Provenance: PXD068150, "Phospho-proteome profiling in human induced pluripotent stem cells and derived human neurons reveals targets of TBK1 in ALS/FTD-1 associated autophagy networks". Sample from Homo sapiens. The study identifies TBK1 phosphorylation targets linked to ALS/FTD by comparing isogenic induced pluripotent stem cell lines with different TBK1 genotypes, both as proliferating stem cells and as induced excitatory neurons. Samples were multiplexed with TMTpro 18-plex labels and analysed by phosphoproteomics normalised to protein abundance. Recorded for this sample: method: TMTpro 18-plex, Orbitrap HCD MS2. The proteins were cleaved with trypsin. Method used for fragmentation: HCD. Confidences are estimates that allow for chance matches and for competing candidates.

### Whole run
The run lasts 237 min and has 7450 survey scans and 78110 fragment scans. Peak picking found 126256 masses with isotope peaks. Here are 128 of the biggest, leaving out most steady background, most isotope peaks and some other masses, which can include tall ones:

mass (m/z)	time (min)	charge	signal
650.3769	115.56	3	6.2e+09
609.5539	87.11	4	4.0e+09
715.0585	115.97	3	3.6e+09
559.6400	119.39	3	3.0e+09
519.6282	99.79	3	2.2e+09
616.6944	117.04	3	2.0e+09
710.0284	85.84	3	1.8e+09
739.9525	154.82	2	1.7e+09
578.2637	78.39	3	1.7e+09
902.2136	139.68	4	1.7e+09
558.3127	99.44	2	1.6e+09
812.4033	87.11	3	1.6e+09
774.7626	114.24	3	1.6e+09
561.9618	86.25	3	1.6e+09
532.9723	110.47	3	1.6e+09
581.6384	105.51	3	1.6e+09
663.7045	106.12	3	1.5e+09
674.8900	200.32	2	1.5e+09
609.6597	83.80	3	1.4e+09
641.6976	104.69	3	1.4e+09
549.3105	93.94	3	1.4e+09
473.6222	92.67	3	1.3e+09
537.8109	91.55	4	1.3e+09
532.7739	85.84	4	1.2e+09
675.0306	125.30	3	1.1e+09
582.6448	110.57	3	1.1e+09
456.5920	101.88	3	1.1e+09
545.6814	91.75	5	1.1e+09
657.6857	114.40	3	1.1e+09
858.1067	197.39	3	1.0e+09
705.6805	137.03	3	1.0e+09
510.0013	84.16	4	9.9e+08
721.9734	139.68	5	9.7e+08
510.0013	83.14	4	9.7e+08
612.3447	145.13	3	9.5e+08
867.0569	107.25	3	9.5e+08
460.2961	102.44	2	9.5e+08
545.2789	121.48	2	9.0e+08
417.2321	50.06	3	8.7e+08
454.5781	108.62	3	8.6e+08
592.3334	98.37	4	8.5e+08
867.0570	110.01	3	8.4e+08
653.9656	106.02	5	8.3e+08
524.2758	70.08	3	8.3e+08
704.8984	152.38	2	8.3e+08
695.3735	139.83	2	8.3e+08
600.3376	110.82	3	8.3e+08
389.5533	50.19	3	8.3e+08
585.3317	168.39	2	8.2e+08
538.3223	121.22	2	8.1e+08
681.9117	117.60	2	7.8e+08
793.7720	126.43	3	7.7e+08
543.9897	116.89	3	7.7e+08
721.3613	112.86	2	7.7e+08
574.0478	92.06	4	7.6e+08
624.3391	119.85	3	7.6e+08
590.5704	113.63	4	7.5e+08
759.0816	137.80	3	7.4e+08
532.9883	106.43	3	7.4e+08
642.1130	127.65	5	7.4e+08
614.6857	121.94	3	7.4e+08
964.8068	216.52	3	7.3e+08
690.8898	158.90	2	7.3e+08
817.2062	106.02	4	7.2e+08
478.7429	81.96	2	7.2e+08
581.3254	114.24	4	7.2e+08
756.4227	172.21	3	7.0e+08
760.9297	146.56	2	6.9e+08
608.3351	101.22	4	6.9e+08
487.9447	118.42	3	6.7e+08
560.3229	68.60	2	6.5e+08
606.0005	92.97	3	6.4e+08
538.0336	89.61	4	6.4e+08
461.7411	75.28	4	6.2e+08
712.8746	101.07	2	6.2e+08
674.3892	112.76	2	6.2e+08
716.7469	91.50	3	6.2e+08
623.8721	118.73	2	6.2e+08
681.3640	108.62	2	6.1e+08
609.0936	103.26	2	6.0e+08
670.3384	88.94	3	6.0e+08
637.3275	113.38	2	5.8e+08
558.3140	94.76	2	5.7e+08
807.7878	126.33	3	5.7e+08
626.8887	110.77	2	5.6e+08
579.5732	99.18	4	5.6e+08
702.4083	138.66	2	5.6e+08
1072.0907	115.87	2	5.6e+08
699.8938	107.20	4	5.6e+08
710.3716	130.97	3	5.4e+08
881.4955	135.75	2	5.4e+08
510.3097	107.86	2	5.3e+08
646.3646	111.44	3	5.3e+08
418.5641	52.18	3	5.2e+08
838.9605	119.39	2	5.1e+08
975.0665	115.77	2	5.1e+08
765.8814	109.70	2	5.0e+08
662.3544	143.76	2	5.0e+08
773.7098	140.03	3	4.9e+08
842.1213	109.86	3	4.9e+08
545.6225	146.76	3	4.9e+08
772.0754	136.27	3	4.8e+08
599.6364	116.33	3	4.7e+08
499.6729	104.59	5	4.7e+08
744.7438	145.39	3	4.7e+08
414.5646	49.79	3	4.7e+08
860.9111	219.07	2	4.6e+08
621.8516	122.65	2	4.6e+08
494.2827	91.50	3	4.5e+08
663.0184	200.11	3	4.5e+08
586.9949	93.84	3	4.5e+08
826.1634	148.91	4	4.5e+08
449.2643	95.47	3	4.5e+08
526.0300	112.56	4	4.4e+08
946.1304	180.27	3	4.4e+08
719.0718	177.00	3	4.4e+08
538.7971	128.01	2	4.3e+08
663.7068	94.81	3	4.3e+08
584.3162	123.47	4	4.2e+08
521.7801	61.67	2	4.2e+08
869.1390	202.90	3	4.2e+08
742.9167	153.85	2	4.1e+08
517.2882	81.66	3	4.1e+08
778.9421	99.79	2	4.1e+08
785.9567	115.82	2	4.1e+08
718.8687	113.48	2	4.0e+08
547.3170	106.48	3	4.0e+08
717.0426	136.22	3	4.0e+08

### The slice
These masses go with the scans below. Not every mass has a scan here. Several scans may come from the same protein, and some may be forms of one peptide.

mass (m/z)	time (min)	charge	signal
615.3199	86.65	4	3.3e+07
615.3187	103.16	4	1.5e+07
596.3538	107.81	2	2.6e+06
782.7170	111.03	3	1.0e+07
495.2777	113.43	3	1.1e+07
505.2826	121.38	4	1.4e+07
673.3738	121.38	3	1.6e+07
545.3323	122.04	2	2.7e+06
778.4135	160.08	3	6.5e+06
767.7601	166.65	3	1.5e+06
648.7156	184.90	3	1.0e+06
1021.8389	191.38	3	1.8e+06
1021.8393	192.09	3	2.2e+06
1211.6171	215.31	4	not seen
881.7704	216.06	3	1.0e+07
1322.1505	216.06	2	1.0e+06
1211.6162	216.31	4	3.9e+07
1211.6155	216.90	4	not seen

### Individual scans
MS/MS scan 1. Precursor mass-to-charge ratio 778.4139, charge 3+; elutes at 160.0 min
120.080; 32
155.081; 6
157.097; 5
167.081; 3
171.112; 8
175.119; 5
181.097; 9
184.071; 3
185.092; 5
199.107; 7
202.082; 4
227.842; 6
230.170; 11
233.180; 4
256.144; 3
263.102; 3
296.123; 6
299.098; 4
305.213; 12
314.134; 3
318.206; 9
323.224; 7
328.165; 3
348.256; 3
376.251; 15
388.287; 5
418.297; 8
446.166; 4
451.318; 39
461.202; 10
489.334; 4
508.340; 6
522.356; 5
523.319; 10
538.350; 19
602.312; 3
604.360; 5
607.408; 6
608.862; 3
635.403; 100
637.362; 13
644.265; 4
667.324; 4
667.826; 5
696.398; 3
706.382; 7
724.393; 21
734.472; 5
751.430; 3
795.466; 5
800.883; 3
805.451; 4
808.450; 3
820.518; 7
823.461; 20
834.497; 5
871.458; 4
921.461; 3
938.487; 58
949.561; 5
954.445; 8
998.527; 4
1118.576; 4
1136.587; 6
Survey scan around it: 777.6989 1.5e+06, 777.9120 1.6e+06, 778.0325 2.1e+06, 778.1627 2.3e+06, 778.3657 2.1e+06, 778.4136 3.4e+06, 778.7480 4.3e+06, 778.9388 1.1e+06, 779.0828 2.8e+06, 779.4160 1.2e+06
Annotated peaks: y1 +K[+304.2071] (451.318) | y2 +S (538.350) | y3 +P (635.403) | y3++ (318.206) | y4 +V (734.472) | b1 +[+304.2071]-A (376.251) | b2 +F (523.319) | b3 +N (637.362) | b4 +S (724.393) | b5 +V (823.461) | b6 +D (938.487) | b8 +PT (1136.587) | b4-H2O (706.382) | b5-H2O (805.451) | b6-NH3 (921.461) | b8-H2O (1118.576) | a1 (348.256) | a4 (696.398) | a5 (795.466) | int. PS-CO (157.097) | int. PS-H2O (167.081) | int. PT-CO (171.112) | int. PT-H2O (181.097) | int. NS-H2O (184.071) | int. PS (185.092) | int. PT (199.107) | int. NS (202.082) | int. FD (263.102) | int. DPT-H2O (296.123) | int. DPT (314.134) | int. DPTF (461.202) | imm. F (120.080) | intact tag (305.213)
Likeliest peptide: [+304.2071]-AFNSVDPTFDNSVPSK[+304.2071], 99%

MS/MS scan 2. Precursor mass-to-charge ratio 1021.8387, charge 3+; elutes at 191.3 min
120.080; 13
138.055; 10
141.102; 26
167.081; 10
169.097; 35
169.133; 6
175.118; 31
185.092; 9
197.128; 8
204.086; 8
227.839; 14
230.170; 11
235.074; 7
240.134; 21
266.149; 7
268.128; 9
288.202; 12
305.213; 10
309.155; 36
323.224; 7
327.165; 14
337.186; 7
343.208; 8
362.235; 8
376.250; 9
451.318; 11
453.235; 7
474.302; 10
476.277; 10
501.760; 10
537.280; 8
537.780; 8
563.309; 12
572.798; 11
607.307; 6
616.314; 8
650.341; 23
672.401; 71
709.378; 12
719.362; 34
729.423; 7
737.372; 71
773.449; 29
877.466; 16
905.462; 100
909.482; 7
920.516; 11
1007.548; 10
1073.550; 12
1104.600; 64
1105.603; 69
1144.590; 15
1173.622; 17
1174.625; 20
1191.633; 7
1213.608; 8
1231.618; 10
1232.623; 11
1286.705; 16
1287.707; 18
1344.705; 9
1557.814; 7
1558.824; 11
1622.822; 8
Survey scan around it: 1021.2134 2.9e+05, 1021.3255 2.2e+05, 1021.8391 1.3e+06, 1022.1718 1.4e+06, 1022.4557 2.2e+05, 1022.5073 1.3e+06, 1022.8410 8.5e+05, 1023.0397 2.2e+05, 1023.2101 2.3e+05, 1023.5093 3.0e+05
Annotated peaks: y1 +R (175.118) | y2 +I (288.202) | y4 +SV (474.302) | y6 +PT (672.401) | y7 +T (773.449) | y8 +F (920.516) | y9 +S (1007.548) | y10 +P (1104.600) | b1 +[+304.2071]-G (362.235) | b2 +N (476.277) | b3 +S (563.309) | b4 +S (650.341) | b5 +S (737.372) | b7 +PA (905.462) | b9 +PA (1073.550) | b10 +A (1144.590) | b11 +S (1231.618) | b12 +I (1344.705) | y11-H3PO4 (1173.622) | y12-H3PO4 (1286.705) | b5-H2O (719.362) | b11-H2O (1213.608) | a5 (709.378) | a7 (877.466) | int. PA-CO (141.102) | int. SP-H2O (167.081) | int. PA (169.097) | int. SP (185.092) | int. SM[+15.9949] (235.074) | int. APA (240.134) | int. PAP (266.149) | int. PAAS (327.165) | int. PAPA (337.186) | imm. F (120.080) | intact tag (305.213) | y10 M+1 (1105.603) | y11-H3PO4 M+1 (1174.625) | b11 M+1 (1232.623) | y12-H3PO4 M+1 (1287.707)
Likeliest peptide: [+304.2071]-GNSSSPAPAASITSM[+15.9949]LS[+79.9663]PSFTPTSVIR, 85% / [+304.2071]-GNSSSPAPAASITS[+79.9663]M[+15.9949]LSPSFTPTSVIR, 10%

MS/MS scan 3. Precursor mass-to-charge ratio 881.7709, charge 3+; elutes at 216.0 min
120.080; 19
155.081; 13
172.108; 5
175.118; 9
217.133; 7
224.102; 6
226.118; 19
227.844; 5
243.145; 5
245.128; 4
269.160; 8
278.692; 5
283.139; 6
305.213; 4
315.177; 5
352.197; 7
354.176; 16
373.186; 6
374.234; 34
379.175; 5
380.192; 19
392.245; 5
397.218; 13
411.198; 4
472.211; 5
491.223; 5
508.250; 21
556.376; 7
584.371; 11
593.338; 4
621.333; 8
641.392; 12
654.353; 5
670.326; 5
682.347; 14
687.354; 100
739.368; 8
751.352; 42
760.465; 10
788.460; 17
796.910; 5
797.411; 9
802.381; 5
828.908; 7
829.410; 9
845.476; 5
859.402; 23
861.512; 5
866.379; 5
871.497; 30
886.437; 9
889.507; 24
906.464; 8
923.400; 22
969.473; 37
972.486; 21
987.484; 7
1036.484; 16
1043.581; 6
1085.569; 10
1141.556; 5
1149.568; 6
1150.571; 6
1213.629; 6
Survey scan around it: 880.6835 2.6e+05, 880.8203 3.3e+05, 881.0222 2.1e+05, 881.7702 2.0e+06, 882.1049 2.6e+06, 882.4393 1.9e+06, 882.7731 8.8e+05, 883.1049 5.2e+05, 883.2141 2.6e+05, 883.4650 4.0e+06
Annotated peaks: y1 +R (175.118) | y3 +GM[+15.9949] (379.175) | y6 +PFQ (751.352) | y7 +D (866.379) | y8 +G (923.400) | y9 +L (1036.484) | y10 +L (1149.568) | y15++ (828.908) | b1 +[+304.2071]-S[+79.9663] (472.211) | b3 +PI (682.347) | b4 +G (739.368) | b5 +F (886.437) | b6 +T (987.484) | b8 +PG (1141.556) | y3-CH4SO (315.177) | y6-CH4SO (687.354) | y7-CH4SO (802.381) | y8-CH4SO (859.402) | y9-CH4SO (972.486) | y10-CH4SO (1085.569) | y11-CH4SO (1213.629) | y15-CH4SO++ (796.910) | b3-H3PO4 (584.371) | b4-H3PO4 (641.392) | b5-H3PO4 (788.460) | b6-H3PO4 (889.507) | b6-H2O (969.473) | b8-H3PO4 (1043.581) | a3 (654.353) | int. GPQ (283.139) | int. PQQ (354.176) | int. PFQ (373.186) | int. PGPQ (380.192) | int. GPQQ (411.198) | int. PGPQQ (508.250) | int. PGPQQL (621.333) | imm. F (120.080) | intact tag (305.213) | y15-CH4SO++ M+1 (797.411) | y15++ M+1 (829.410) | y10 M+1 (1150.571)
Likeliest peptide: [+304.2071]-S[+79.9663]PIGFTPGPQQLLGDPFQGM[+15.9949]R, 99%

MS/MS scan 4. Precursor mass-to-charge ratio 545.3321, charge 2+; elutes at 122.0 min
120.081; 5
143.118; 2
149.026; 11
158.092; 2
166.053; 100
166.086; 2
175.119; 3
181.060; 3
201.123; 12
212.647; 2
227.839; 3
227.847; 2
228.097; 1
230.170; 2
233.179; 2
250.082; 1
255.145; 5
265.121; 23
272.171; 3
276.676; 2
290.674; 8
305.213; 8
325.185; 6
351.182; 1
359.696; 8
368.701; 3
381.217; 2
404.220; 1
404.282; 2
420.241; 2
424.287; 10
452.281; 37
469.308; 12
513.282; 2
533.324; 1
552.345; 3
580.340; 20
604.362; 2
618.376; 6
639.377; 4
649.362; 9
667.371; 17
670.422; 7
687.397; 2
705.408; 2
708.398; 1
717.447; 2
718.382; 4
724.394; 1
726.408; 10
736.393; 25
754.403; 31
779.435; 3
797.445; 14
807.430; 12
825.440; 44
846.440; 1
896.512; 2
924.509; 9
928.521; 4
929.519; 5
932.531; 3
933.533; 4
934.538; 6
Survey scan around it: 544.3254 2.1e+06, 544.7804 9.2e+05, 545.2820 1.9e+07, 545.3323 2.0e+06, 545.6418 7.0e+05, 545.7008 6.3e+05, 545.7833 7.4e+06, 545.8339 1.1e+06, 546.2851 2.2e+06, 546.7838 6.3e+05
Annotated peaks: y1 +R (175.119) | y2 +P (272.171) | y6 (670.422) | b1 +[+304.2071]-D (420.241) | b2 +L (533.324) | b3 +A (604.362) | b4 +T (705.408) | y1-NH3 (158.092) | y2-NH3 (255.145) | b4-H2O (687.397) | intact tag (305.213)
Likeliest peptide: [+304.2071]-DLATLPR, 90%

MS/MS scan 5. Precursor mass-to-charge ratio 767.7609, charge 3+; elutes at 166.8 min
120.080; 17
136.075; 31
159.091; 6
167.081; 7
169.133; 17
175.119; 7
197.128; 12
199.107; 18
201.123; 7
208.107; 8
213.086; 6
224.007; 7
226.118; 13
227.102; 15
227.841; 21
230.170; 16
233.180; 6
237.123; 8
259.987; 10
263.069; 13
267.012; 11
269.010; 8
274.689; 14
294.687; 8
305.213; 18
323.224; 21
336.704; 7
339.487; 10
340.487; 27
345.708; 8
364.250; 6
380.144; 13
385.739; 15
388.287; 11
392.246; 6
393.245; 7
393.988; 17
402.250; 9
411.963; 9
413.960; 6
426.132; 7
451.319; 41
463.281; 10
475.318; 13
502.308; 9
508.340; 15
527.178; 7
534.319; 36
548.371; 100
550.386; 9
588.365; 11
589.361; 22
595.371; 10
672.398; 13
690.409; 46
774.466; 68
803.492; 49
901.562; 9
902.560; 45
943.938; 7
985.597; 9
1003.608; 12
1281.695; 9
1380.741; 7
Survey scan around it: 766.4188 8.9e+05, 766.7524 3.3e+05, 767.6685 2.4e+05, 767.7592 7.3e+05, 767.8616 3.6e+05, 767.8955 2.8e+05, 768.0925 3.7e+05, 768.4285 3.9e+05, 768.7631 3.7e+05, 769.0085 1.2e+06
Annotated peaks: y1 +K[+304.2071] (451.319) | y2 +P (548.371) | y2++ (274.689) | y4 +PE (774.466) | b2 +[+304.2071]-GI (475.318) | b3 +N (589.361) | b4 +T (690.409) | b5 +L (803.492) | b6 +V (902.560) | b7 +T (1003.608) | b9 +YD (1281.695) | b4-H2O (672.398) | b7-H2O (985.597) | int. VP-CO (169.133) | int. VP (197.128) | int. PE-CO (199.107) | int. VT (201.123) | int. PE (227.102) | int. DM[+15.9949] (263.069) | int. TYD (380.144) | int. YDM[+15.9949] (426.132) | int. TYDM[+15.9949] (527.178) | imm. Y (136.075) | intact tag (305.213)
Likeliest peptide: [+304.2071]-GINTLVTYDM[+15.9949]VPEPK[+304.2071], 99%

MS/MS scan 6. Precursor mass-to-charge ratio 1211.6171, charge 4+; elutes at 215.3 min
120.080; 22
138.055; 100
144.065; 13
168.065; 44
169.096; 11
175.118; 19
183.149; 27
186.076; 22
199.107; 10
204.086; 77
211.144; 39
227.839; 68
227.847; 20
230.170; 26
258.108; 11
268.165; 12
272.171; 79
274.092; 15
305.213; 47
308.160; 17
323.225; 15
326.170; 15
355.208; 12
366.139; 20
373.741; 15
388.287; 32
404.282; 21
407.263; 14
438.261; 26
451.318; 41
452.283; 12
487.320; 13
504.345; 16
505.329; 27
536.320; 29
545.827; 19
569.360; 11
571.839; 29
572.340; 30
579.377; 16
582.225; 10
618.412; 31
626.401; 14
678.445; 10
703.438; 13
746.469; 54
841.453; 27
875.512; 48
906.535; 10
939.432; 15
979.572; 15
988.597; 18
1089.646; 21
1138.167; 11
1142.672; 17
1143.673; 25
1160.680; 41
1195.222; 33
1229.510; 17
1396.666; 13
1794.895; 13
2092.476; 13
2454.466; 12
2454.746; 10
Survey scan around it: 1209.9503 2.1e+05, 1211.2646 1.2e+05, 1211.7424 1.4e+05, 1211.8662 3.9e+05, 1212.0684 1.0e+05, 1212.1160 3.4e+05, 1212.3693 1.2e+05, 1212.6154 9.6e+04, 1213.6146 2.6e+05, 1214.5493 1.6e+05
Annotated peaks: y1 +R (175.118) | y2 +P (272.171) | y4 +ET[+79.9663] (582.225) | y7 +PFI (939.432) | b1 +[+304.2071]-V (404.282) | b2 +T (505.329) | b3 +I (618.412) | b4 +Q (746.469) | b5 +E (875.512) | b6 +L (988.597) | b7 +T (1089.646) | b8 +A (1160.680) | y3-H3PO4 (355.208) | y7-H3PO4 (841.453) | b2-H2O (487.320) | b8-H2O (1142.672) | int. AQAK[+304.2071] (703.438) | imm. F (120.080) | intact tag (305.213)
Likeliest peptide: [+304.2071]-VTIQELTAPLLTTAQAK[+304.2071]PGETQEEETNSGEEPFIET[+79.9663]PR, 90%

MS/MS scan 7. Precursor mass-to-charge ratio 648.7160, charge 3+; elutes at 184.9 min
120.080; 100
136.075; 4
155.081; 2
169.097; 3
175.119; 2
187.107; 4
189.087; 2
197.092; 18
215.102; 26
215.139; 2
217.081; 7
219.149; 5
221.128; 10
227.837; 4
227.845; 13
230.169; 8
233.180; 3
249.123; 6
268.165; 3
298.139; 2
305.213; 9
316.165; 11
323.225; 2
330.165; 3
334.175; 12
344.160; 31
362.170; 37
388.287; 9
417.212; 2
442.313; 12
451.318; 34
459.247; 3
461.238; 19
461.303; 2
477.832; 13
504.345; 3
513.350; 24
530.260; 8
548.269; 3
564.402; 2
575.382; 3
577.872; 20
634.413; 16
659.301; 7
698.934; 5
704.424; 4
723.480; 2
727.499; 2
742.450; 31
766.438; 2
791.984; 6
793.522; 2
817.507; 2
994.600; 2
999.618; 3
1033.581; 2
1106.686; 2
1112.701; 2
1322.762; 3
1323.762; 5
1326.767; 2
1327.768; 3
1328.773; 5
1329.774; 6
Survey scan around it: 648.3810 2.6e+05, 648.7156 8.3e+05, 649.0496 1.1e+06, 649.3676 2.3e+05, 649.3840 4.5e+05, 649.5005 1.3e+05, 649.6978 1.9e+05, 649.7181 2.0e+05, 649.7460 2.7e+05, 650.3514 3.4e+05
Annotated peaks: y1 +K[+304.2071] (451.318) | y2++ +K[+304.2071] (442.313) | y3++ +A (477.832) | y4++ +A (513.350) | y5++ +E (577.872) | y6++ +L (634.413) | y7++ +E (698.934) | y8++ +S (742.450) | y9++ +V (791.984) | b2 +[+42.0106]-AT (215.102) | b3 +F (362.170) | b4 +V (461.238) | b5 +S (548.269) | b2-H2O (197.092) | b3-H2O (344.160) | b5-H2O (530.260) | b6-H2O (659.301) | a2 (187.107) | a3 (334.175) | int. SE-CO (189.087) | int. SE (217.081) | int. TF-CO (221.128) | int. TF (249.123) | int. SEL (330.165) | int. AK[+304.2071] (504.345) | int. AAK[+304.2071] (575.382) | int. EAAK[+304.2071] (704.424) | imm. F (120.080) | intact tag (305.213)
Likeliest peptide: [+42.0106]-ATFVSELEAAK[+304.2071]K[+304.2071], 99%

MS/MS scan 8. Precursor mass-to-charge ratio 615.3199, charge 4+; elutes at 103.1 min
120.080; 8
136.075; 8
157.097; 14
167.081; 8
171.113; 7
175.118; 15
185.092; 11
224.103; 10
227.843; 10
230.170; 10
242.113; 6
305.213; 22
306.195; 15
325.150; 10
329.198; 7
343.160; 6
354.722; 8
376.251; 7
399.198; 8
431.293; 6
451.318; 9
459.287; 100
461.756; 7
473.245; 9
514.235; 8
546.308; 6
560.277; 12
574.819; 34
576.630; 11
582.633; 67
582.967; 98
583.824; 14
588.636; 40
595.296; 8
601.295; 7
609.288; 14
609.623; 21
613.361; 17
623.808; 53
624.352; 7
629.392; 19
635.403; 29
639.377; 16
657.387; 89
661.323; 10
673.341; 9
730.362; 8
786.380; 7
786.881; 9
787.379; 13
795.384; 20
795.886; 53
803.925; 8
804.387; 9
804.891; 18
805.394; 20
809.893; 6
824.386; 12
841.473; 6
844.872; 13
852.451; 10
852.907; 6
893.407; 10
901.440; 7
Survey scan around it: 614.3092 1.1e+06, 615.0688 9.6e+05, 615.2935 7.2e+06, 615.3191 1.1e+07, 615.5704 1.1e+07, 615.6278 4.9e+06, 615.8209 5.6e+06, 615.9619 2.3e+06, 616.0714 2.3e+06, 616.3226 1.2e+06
Annotated peaks: y1 +K[+304.2071] (451.318) | y3 +PS (635.403) | y8++ (595.296) | y9++ +G (623.808) | y10++ +V (673.341) | y11++ +N (730.362) | y14++ +SGT (852.907) | y15++ +P (901.440) | y15+++ (601.295) | b2 +[+304.2071]-PG (459.287) | b4 +PT (657.387) | b6 +PS (841.473) | y8-H3PO4++ (546.308) | y9-H3PO4++ (574.819) | y10-H3PO4++ (624.352) | y14-H3PO4++ (803.925) | y15-H3PO4++ (852.451) | b4-H2O (639.377) | a2 (431.293) | a4 (629.392) | int. PSG-H2O (224.103) | int. PSG (242.113) | int. TPSG (343.160) | intact tag (305.213)
Likeliest peptide: [+304.2071]-PGPTPSGTNVGSSGRS[+79.9663]PSK[+304.2071], 55% / [+304.2071]-PGPTPSGTNVGS[+79.9663]SGRSPSK[+304.2071], 20% / [+304.2071]-PGPTPSGTNVGSS[+79.9663]GRSPSK[+304.2071], 20%

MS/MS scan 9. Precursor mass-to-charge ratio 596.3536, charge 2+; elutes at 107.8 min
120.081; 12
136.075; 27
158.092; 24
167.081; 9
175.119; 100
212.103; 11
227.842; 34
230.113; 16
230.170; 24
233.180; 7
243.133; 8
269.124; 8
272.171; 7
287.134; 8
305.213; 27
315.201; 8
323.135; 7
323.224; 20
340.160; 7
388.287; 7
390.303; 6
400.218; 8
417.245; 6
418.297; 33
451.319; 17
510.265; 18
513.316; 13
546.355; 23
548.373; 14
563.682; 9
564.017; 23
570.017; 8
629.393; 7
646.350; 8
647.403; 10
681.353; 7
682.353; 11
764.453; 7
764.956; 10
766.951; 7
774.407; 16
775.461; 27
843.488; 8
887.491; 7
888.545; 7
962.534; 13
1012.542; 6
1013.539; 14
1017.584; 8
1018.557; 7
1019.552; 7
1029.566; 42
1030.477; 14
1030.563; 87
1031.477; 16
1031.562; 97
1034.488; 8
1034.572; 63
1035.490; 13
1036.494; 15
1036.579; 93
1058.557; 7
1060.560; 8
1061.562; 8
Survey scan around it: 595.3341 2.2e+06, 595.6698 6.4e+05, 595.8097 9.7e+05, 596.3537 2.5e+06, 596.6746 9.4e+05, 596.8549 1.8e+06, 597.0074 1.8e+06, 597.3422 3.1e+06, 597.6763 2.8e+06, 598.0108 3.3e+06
Annotated peaks: y1 +R (175.119) | y3 +LE (417.245) | y5 +TQ (646.350) | y6 +Q (774.407) | b1 +[+304.2071]-L (418.297) | b2 +Q (546.355) | b3 +T (647.403) | b4 +Q (775.461) | b5 +L (888.545) | b6 +E (1017.584) | y1-NH3 (158.092) | y2-NH3 (287.134) | y3-NH3 (400.218) | b3-H2O (629.393) | a1 (390.303) | intact tag (305.213)
Likeliest peptide: [+304.2071]-LQTQLER, 99%

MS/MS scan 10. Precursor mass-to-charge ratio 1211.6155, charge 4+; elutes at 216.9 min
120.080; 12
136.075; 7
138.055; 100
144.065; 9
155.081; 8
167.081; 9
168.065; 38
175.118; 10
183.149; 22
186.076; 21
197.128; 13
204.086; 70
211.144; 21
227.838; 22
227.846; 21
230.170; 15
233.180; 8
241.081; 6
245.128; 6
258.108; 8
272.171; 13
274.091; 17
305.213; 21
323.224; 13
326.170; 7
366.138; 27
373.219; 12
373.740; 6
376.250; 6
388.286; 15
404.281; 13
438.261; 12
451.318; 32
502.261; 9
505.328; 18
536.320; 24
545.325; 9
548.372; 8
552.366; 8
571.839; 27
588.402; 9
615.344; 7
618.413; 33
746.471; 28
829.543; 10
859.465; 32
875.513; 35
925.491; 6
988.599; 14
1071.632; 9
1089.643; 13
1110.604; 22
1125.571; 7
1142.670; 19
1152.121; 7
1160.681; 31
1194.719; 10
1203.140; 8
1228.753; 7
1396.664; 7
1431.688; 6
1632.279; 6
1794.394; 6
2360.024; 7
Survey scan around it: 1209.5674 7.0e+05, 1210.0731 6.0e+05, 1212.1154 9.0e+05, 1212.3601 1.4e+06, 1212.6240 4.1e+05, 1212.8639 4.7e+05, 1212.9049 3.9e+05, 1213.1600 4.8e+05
The same precursor as scan 6, but 2 min later. A modification may sit on another residue here, which would move the fragments between the two sites. Recurring here: that scan's b3, b4, b5, b6, b7, b8, y1 and y2.
Annotated peaks: y1 +R (175.118) | y2 +P (272.171) | y3 +T (373.219) | y4 +E (502.261) | y5 +I (615.344) | y7 +PF (859.465) | b1 +[+304.2071]-V (404.281) | b2 +T (505.328) | b3 +I (618.413) | b4 +Q (746.471) | b5 +E (875.513) | b6 +L (988.599) | b7 +T (1089.643) | b8 +A (1160.681) | b17++ (1194.719) | b7-H2O (1071.632) | b8-H2O (1142.670) | imm. F (120.080) | intact tag (305.213)
Likeliest peptide: [+304.2071]-VTIQELTAPLLTTAQAK[+304.2071]PGETQEEETNS[+79.9663]GEEPFIETPR, 55% / [+304.2071]-VTIQELTAPLLTTAQAK[+304.2071]PGETQEEET[+79.9663]NSGEEPFIETPR, 20% / [+304.2071]-VTIQELTAPLLTTAQAK[+304.2071]PGET[+79.9663]QEEETNSGEEPFIETPR, 10%

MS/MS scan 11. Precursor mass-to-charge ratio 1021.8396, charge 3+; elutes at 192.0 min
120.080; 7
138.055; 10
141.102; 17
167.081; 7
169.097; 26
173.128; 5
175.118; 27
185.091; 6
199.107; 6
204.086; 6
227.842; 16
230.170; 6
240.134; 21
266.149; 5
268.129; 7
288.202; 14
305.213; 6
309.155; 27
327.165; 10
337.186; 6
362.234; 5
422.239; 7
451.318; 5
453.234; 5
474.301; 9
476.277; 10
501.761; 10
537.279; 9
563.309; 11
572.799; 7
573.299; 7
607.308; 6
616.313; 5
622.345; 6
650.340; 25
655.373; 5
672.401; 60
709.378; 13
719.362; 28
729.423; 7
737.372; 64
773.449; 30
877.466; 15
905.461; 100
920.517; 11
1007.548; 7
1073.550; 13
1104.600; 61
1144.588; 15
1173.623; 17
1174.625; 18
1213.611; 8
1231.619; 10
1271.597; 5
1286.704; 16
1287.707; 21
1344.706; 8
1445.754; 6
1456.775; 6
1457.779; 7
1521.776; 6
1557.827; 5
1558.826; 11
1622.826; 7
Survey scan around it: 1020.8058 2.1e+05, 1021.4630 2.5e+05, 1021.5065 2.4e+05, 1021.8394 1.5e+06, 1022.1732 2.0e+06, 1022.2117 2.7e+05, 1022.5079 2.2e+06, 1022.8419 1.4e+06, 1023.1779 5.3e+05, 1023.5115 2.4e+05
The same precursor as scan 2. The peaks in common include scan 2's y1, y2, y4, y6, y7, y8, y9 and y10.
Annotated peaks: y1 +R (175.118) | y2 +I (288.202) | y4 +SV (474.301) | y6 +PT (672.401) | y7 +T (773.449) | y8 +F (920.517) | y9 +S (1007.548) | y10 +P (1104.600) | y11 +S[+79.9663] (1271.597) | b1 +[+304.2071]-G (362.234) | b2 +N (476.277) | b3 +S (563.309) | b4 +S (650.340) | b5 +S (737.372) | b7 +PA (905.461) | b9 +PA (1073.550) | b10 +A (1144.588) | b11 +S (1231.619) | b12 +I (1344.706) | b13 +T (1445.754) | y6-NH3 (655.373) | y11-H3PO4 (1173.623) | y12-H3PO4 (1286.704) | b5-H2O (719.362) | b11-H2O (1213.611) | a4 (622.345) | a5 (709.378) | a7 (877.466) | int. PA-CO (141.102) | int. SP-H2O (167.081) | int. PA (169.097) | int. SP (185.091) | int. TP (199.107) | int. APA (240.134) | int. PAP (266.149) | int. PAAS (327.165) | int. PAPA (337.186) | imm. F (120.080) | intact tag (305.213) | y11-H3PO4 M+1 (1174.625) | y12-H3PO4 M+1 (1287.707)
Likeliest peptide: [+304.2071]-GNSSSPAPAASITSM[+15.9949]LS[+79.9663]PSFTPTSVIR, 99%

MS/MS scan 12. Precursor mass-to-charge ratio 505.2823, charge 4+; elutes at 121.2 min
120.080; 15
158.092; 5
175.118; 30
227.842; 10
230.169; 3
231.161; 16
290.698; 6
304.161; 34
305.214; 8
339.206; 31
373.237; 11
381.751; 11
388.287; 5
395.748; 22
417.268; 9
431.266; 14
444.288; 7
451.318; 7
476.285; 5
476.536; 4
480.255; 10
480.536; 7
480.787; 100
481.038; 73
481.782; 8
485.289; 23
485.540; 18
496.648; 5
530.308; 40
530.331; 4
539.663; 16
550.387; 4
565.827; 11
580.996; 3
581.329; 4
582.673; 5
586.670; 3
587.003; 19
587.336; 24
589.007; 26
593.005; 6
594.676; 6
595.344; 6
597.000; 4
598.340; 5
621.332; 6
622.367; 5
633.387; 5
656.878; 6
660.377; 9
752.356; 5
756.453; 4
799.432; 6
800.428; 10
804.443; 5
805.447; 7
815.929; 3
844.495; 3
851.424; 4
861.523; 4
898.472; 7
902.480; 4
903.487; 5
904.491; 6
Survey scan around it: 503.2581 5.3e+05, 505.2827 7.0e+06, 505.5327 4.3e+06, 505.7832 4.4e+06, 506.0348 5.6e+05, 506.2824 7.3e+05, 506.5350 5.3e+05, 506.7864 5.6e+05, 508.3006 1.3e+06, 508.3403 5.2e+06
Annotated peaks: y1 +R (175.118) | y2 +E (304.161) | y5++ +PK[+304.2071]E (481.782) | y6++ +P (530.308) | y7++ +A (565.827) | y8++ +L (622.367) | b1++ +[+304.2071]-R (231.161) | b5++ (480.255) | y1-NH3 (158.092) | y9-H3PO4++ (656.878) | b3-H3PO4++ (339.206) | b4-H3PO4++ (395.748) | b5-H3PO4 (861.523) | b5-H3PO4++ (431.266) | prec-H3PO4++++ (480.787) | int. PPK[+304.2071]E (756.453) | imm. F (120.080) | intact tag (305.214) | prec-H3PO4++++ M+1 (481.038)
Likeliest peptide: [+304.2071]-RFS[+79.9663]LAPPK[+304.2071]EER, 99%

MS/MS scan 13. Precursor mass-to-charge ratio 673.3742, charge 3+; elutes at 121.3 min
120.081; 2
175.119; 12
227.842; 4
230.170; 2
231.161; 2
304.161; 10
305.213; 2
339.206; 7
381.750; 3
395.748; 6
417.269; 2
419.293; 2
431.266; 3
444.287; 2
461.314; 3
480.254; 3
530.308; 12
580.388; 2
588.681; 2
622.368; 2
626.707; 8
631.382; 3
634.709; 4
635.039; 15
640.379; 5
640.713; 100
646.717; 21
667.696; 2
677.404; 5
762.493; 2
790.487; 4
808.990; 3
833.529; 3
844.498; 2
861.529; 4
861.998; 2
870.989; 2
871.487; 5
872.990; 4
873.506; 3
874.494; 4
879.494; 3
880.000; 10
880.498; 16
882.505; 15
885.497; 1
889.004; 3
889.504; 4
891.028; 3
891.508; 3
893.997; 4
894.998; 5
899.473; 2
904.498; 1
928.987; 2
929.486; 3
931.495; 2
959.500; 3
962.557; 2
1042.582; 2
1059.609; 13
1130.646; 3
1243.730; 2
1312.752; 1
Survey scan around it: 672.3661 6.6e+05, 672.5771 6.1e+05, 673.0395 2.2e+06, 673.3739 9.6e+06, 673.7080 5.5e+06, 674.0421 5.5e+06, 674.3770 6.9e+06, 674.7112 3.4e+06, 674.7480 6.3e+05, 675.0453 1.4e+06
The same neutral mass as scan 12, in a different charge state and at about the same time. Shared peaks include scan 12's b1++, b5++, y1, y2, y6++ and y8++.
Annotated peaks: y1 +R (175.119) | y2 +E (304.161) | y5 +PK[+304.2071]E (962.557) | y6 +P (1059.609) | y6++ (530.308) | y7 +A (1130.646) | y8 +L (1243.730) | y8++ (622.368) | b1 +[+304.2071]-R (461.314) | b1++ (231.161) | b5 (959.500) | b5++ (480.254) | y6-NH3 (1042.582) | y9-H3PO4 (1312.752) | b3-H3PO4 (677.404) | b3-H3PO4++ (339.206) | b4-H3PO4 (790.487) | b4-H3PO4++ (395.748) | b5-H3PO4 (861.529) | b5-H3PO4++ (431.266) | b9-H3PO4++ (808.990) | b10-H3PO4++ (873.506) | a2 (580.388) | prec-H3PO4+++ (640.713) | prec-NH3+++ (667.696) | int. PPK[+304.2071]EE (885.497) | imm. F (120.081) | intact tag (305.213)
Likeliest peptide: [+304.2071]-RFS[+79.9663]LAPPK[+304.2071]EER, 99%

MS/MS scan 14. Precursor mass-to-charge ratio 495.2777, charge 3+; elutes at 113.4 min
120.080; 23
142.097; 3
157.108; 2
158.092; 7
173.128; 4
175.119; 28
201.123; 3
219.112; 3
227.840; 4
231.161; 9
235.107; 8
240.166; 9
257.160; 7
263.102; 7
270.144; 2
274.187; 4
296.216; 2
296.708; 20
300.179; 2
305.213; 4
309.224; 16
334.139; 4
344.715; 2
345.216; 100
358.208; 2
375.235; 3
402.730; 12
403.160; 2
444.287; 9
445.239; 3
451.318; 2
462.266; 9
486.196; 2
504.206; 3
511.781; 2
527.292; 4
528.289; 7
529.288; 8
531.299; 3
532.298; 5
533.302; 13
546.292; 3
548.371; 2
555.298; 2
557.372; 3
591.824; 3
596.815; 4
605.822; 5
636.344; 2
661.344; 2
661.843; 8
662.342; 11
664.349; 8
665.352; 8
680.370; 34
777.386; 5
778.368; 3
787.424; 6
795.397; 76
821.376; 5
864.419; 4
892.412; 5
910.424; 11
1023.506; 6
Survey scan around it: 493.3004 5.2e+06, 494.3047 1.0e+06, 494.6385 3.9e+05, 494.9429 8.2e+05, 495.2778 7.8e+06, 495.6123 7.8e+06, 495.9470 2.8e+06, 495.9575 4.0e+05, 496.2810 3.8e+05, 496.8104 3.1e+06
Annotated peaks: y1 +R (175.119) | y2 +V (274.187) | y3 +T (375.235) | y4 +S (462.266) | y5 +A (533.302) | y6 +F (680.370) | y7 +D (795.397) | y8 +N[+0.9840] (910.424) | y9 +L (1023.506) | b1++ +[+304.2071]-R (231.161) | b3++ +LN[+0.9840] (345.216) | b4++ +D (402.730) | b6++ +FA (511.781) | b7++ +S (555.298) | b8++ +T (605.822) | y1-H2O (157.108) | y1-NH3 (158.092) | y2-NH3 (257.160) | y3-NH3 (358.208) | y4-NH3 (445.239) | y7-H2O (777.386) | y7-NH3 (778.368) | y8-H2O (892.412) | b2-NH3 (557.372) | b4-NH3 (787.424) | b7-H2O++ (546.292) | b8-H2O++ (596.815) | int. TV-CO (173.128) | int. TV (201.123) | int. FA (219.112) | int. DF-CO (235.107) | int. DF (263.102) | int. DFA (334.139) | imm. F (120.080) | intact tag (305.213)
Likeliest peptide: [+304.2071]-RLN[+0.9840]DFASTVR, 99%

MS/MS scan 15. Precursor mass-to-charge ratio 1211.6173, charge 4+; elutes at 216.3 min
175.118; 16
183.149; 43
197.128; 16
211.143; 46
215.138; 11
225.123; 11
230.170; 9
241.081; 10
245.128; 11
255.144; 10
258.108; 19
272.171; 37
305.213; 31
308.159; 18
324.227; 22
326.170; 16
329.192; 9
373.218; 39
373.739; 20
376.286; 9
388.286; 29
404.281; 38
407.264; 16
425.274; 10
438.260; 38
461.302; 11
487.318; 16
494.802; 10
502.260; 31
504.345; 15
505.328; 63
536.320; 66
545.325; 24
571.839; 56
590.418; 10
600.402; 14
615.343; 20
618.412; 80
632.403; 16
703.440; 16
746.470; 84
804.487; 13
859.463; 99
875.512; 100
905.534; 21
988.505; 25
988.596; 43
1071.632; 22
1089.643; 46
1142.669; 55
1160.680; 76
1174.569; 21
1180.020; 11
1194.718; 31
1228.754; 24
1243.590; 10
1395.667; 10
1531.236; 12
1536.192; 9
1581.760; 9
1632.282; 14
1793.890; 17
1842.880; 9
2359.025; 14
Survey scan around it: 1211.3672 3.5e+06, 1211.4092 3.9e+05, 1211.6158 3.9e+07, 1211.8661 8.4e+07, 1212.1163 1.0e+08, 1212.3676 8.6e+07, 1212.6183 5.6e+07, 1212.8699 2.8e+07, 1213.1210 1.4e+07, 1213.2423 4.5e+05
The same precursor as scan 6. A modification may sit on another residue here, which would move the fragments between the two sites. Recurring here: scan 6's b3, b4, b5, b6, b7, b8, y1 and y2.
Annotated peaks: y1 +R (175.118) | y2 +P (272.171) | y3 +T (373.218) | y4 +E (502.260) | y5 +I (615.343) | y7 +PF (859.463) | y8 +E (988.505) | y10 +GE (1174.569) | b1 +[+304.2071]-V (404.281) | b2 +T (505.328) | b3 +I (618.412) | b4 +Q (746.470) | b5 +E (875.512) | b6 +L (988.596) | b7 +T (1089.643) | b8 +A (1160.680) | b17++ (1194.718) | y2-NH3 (255.144) | y11-H3PO4 (1243.590) | y22-H3PO4++ (1395.667) | b2-H2O (487.318) | b3-H2O (600.402) | b7-H2O (1071.632) | b8-H2O (1142.669) | a1 (376.286) | a3 (590.418) | int. PL-CO (183.149) | int. TI-H2O (197.128) | int. PL (211.143) | int. TI (215.138) | int. PF (245.128) | int. QE (258.108) | int. PLL (324.227) | int. PLLT (425.274) | int. AK[+304.2071] (504.345) | int. QAK[+304.2071] (632.403) | int. AQAK[+304.2071] (703.440) | intact tag (305.213)
Likeliest peptide: [+304.2071]-VTIQELTAPLLTTAQAK[+304.2071]PGETQEEETNS[+79.9663]GEEPFIETPR, 80% / [+304.2071]-VTIQELTAPLLTTAQAK[+304.2071]PGETQEEET[+79.9663]NSGEEPFIETPR, 10% / [+304.2071]-VTIQELTAPLLTTAQAK[+304.2071]PGET[+79.9663]QEEETNSGEEPFIETPR, 5%

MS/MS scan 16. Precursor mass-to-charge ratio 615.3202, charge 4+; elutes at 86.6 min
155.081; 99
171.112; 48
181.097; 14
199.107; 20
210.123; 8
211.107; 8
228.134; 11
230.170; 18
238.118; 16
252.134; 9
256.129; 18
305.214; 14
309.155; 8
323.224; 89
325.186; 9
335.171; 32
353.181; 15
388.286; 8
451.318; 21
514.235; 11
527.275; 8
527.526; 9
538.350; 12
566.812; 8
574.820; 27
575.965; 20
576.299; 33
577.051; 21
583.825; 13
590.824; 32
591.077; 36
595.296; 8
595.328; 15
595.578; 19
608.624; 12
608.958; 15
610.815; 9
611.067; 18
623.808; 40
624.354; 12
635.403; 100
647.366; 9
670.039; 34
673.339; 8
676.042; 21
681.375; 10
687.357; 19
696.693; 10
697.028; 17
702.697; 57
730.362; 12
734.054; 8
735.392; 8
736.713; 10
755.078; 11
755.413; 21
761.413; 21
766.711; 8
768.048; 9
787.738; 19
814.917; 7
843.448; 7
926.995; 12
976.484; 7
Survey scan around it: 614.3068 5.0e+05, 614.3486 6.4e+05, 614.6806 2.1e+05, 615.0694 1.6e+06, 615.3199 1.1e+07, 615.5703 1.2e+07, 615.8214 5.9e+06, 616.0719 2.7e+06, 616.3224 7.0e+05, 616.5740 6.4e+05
Annotated peaks: y1 +K[+304.2071] (451.318) | y2 +S (538.350) | y3 +P (635.403) | y8++ (595.296) | y9++ +G (623.808) | y10++ +V (673.339) | y11++ +N (730.362) | y9-H3PO4++ (574.820) | y10-H3PO4++ (624.354) | y11-H3PO4++ (681.375) | prec-H3PO4++++ (590.824) | prec-H2O++++ (610.815) | prec-NH3++++ (611.067) | int. GPT-H2O (238.118) | int. GPT (256.129) | int. GPTP (353.181) | intact tag (305.214) | prec-H3PO4++++ M+1 (591.077)
Likeliest peptide: [+304.2071]-PGPTPSGTNVGSSGRS[+79.9663]PSK[+304.2071], 65% / [+304.2071]-PGPTPSGTNVGS[+79.9663]SGRSPSK[+304.2071], 15% / [+304.2071]-PGPTPSGTNVGSS[+79.9663]GRSPSK[+304.2071], 10%

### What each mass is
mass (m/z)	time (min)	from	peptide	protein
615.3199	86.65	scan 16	[+304.2071]-PGPTPSGTNVGSSGRS[+79.9663]PSK[+304.2071] (site uncertain)	SEC61B
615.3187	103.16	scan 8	[+304.2071]-PGPTPSGTNVGSSGRS[+79.9663]PSK[+304.2071] (site uncertain)	SEC61B
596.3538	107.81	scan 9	[+304.2071]-LQTQLER	CCDC88C
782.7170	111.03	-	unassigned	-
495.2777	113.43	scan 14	[+304.2071]-RLN[+0.9840]DFASTVR	COX5A
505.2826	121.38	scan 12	[+304.2071]-RFS[+79.9663]LAPPK[+304.2071]EER	CCDC88C
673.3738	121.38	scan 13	[+304.2071]-RFS[+79.9663]LAPPK[+304.2071]EER	CCDC88C
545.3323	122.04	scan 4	[+304.2071]-DLATLPR	CCDC88C
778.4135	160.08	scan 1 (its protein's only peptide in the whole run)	[+304.2071]-AFNSVDPTFDNSVPSK[+304.2071]	DNAJC2 (rests on one peptide)
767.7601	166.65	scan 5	[+304.2071]-GINTLVTYDM[+15.9949]VPEPK[+304.2071]	COX5A
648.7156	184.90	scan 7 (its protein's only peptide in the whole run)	[+42.0106]-ATFVSELEAAK[+304.2071]K[+304.2071]	TADA1 (rests on one peptide)
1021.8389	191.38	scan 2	[+304.2071]-GNSSSPAPAASITSM[+15.9949]LS[+79.9663]PSFTPTSVIR (site uncertain)	EIF4ENIF1
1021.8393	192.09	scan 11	[+304.2071]-GNSSSPAPAASITSM[+15.9949]LS[+79.9663]PSFTPTSVIR	EIF4ENIF1
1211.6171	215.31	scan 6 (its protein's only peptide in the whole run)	[+304.2071]-VTIQELTAPLLTTAQAK[+304.2071]PGETQEEETNSGEEPFIET[+79.9663]PR	BECN1 (rests on one peptide)
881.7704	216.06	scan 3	[+304.2071]-S[+79.9663]PIGFTPGPQQLLGDPFQGM[+15.9949]R	EIF4ENIF1
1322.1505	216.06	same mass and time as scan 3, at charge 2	[+304.2071]-S[+79.9663]PIGFTPGPQQLLGDPFQGM[+15.9949]R	EIF4ENIF1
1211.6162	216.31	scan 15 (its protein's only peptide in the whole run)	[+304.2071]-VTIQELTAPLLTTAQAK[+304.2071]PGETQEEETNS[+79.9663]GEEPFIETPR (site uncertain)	BECN1 (rests on one peptide)
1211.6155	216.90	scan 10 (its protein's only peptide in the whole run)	[+304.2071]-VTIQELTAPLLTTAQAK[+304.2071]PGETQEEETNS[+79.9663]GEEPFIETPR (site uncertain)	BECN1 (rests on one peptide)

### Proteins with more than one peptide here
- Scans 2, 3 and 11: 2 peptides of Eukaryotic translation initiation factor 4E transporter (EIF4ENIF1, Q9NRA8). These scans cover residues 587-607 and 677-703 of its 985 residues.
- Scans 4, 9, 12 and 13: 3 peptides of Protein Daple (CCDC88C, Q9P219). These scans cover residues 513-519, 1612-1618 and 1885-1895 of its 2028 residues.
- Scans 5 and 14: 2 peptides of Cytochrome c oxidase subunit 5A, mitochondrial (COX5A, P20674). These scans cover residues 73-87 and 98-107 of its 150 residues.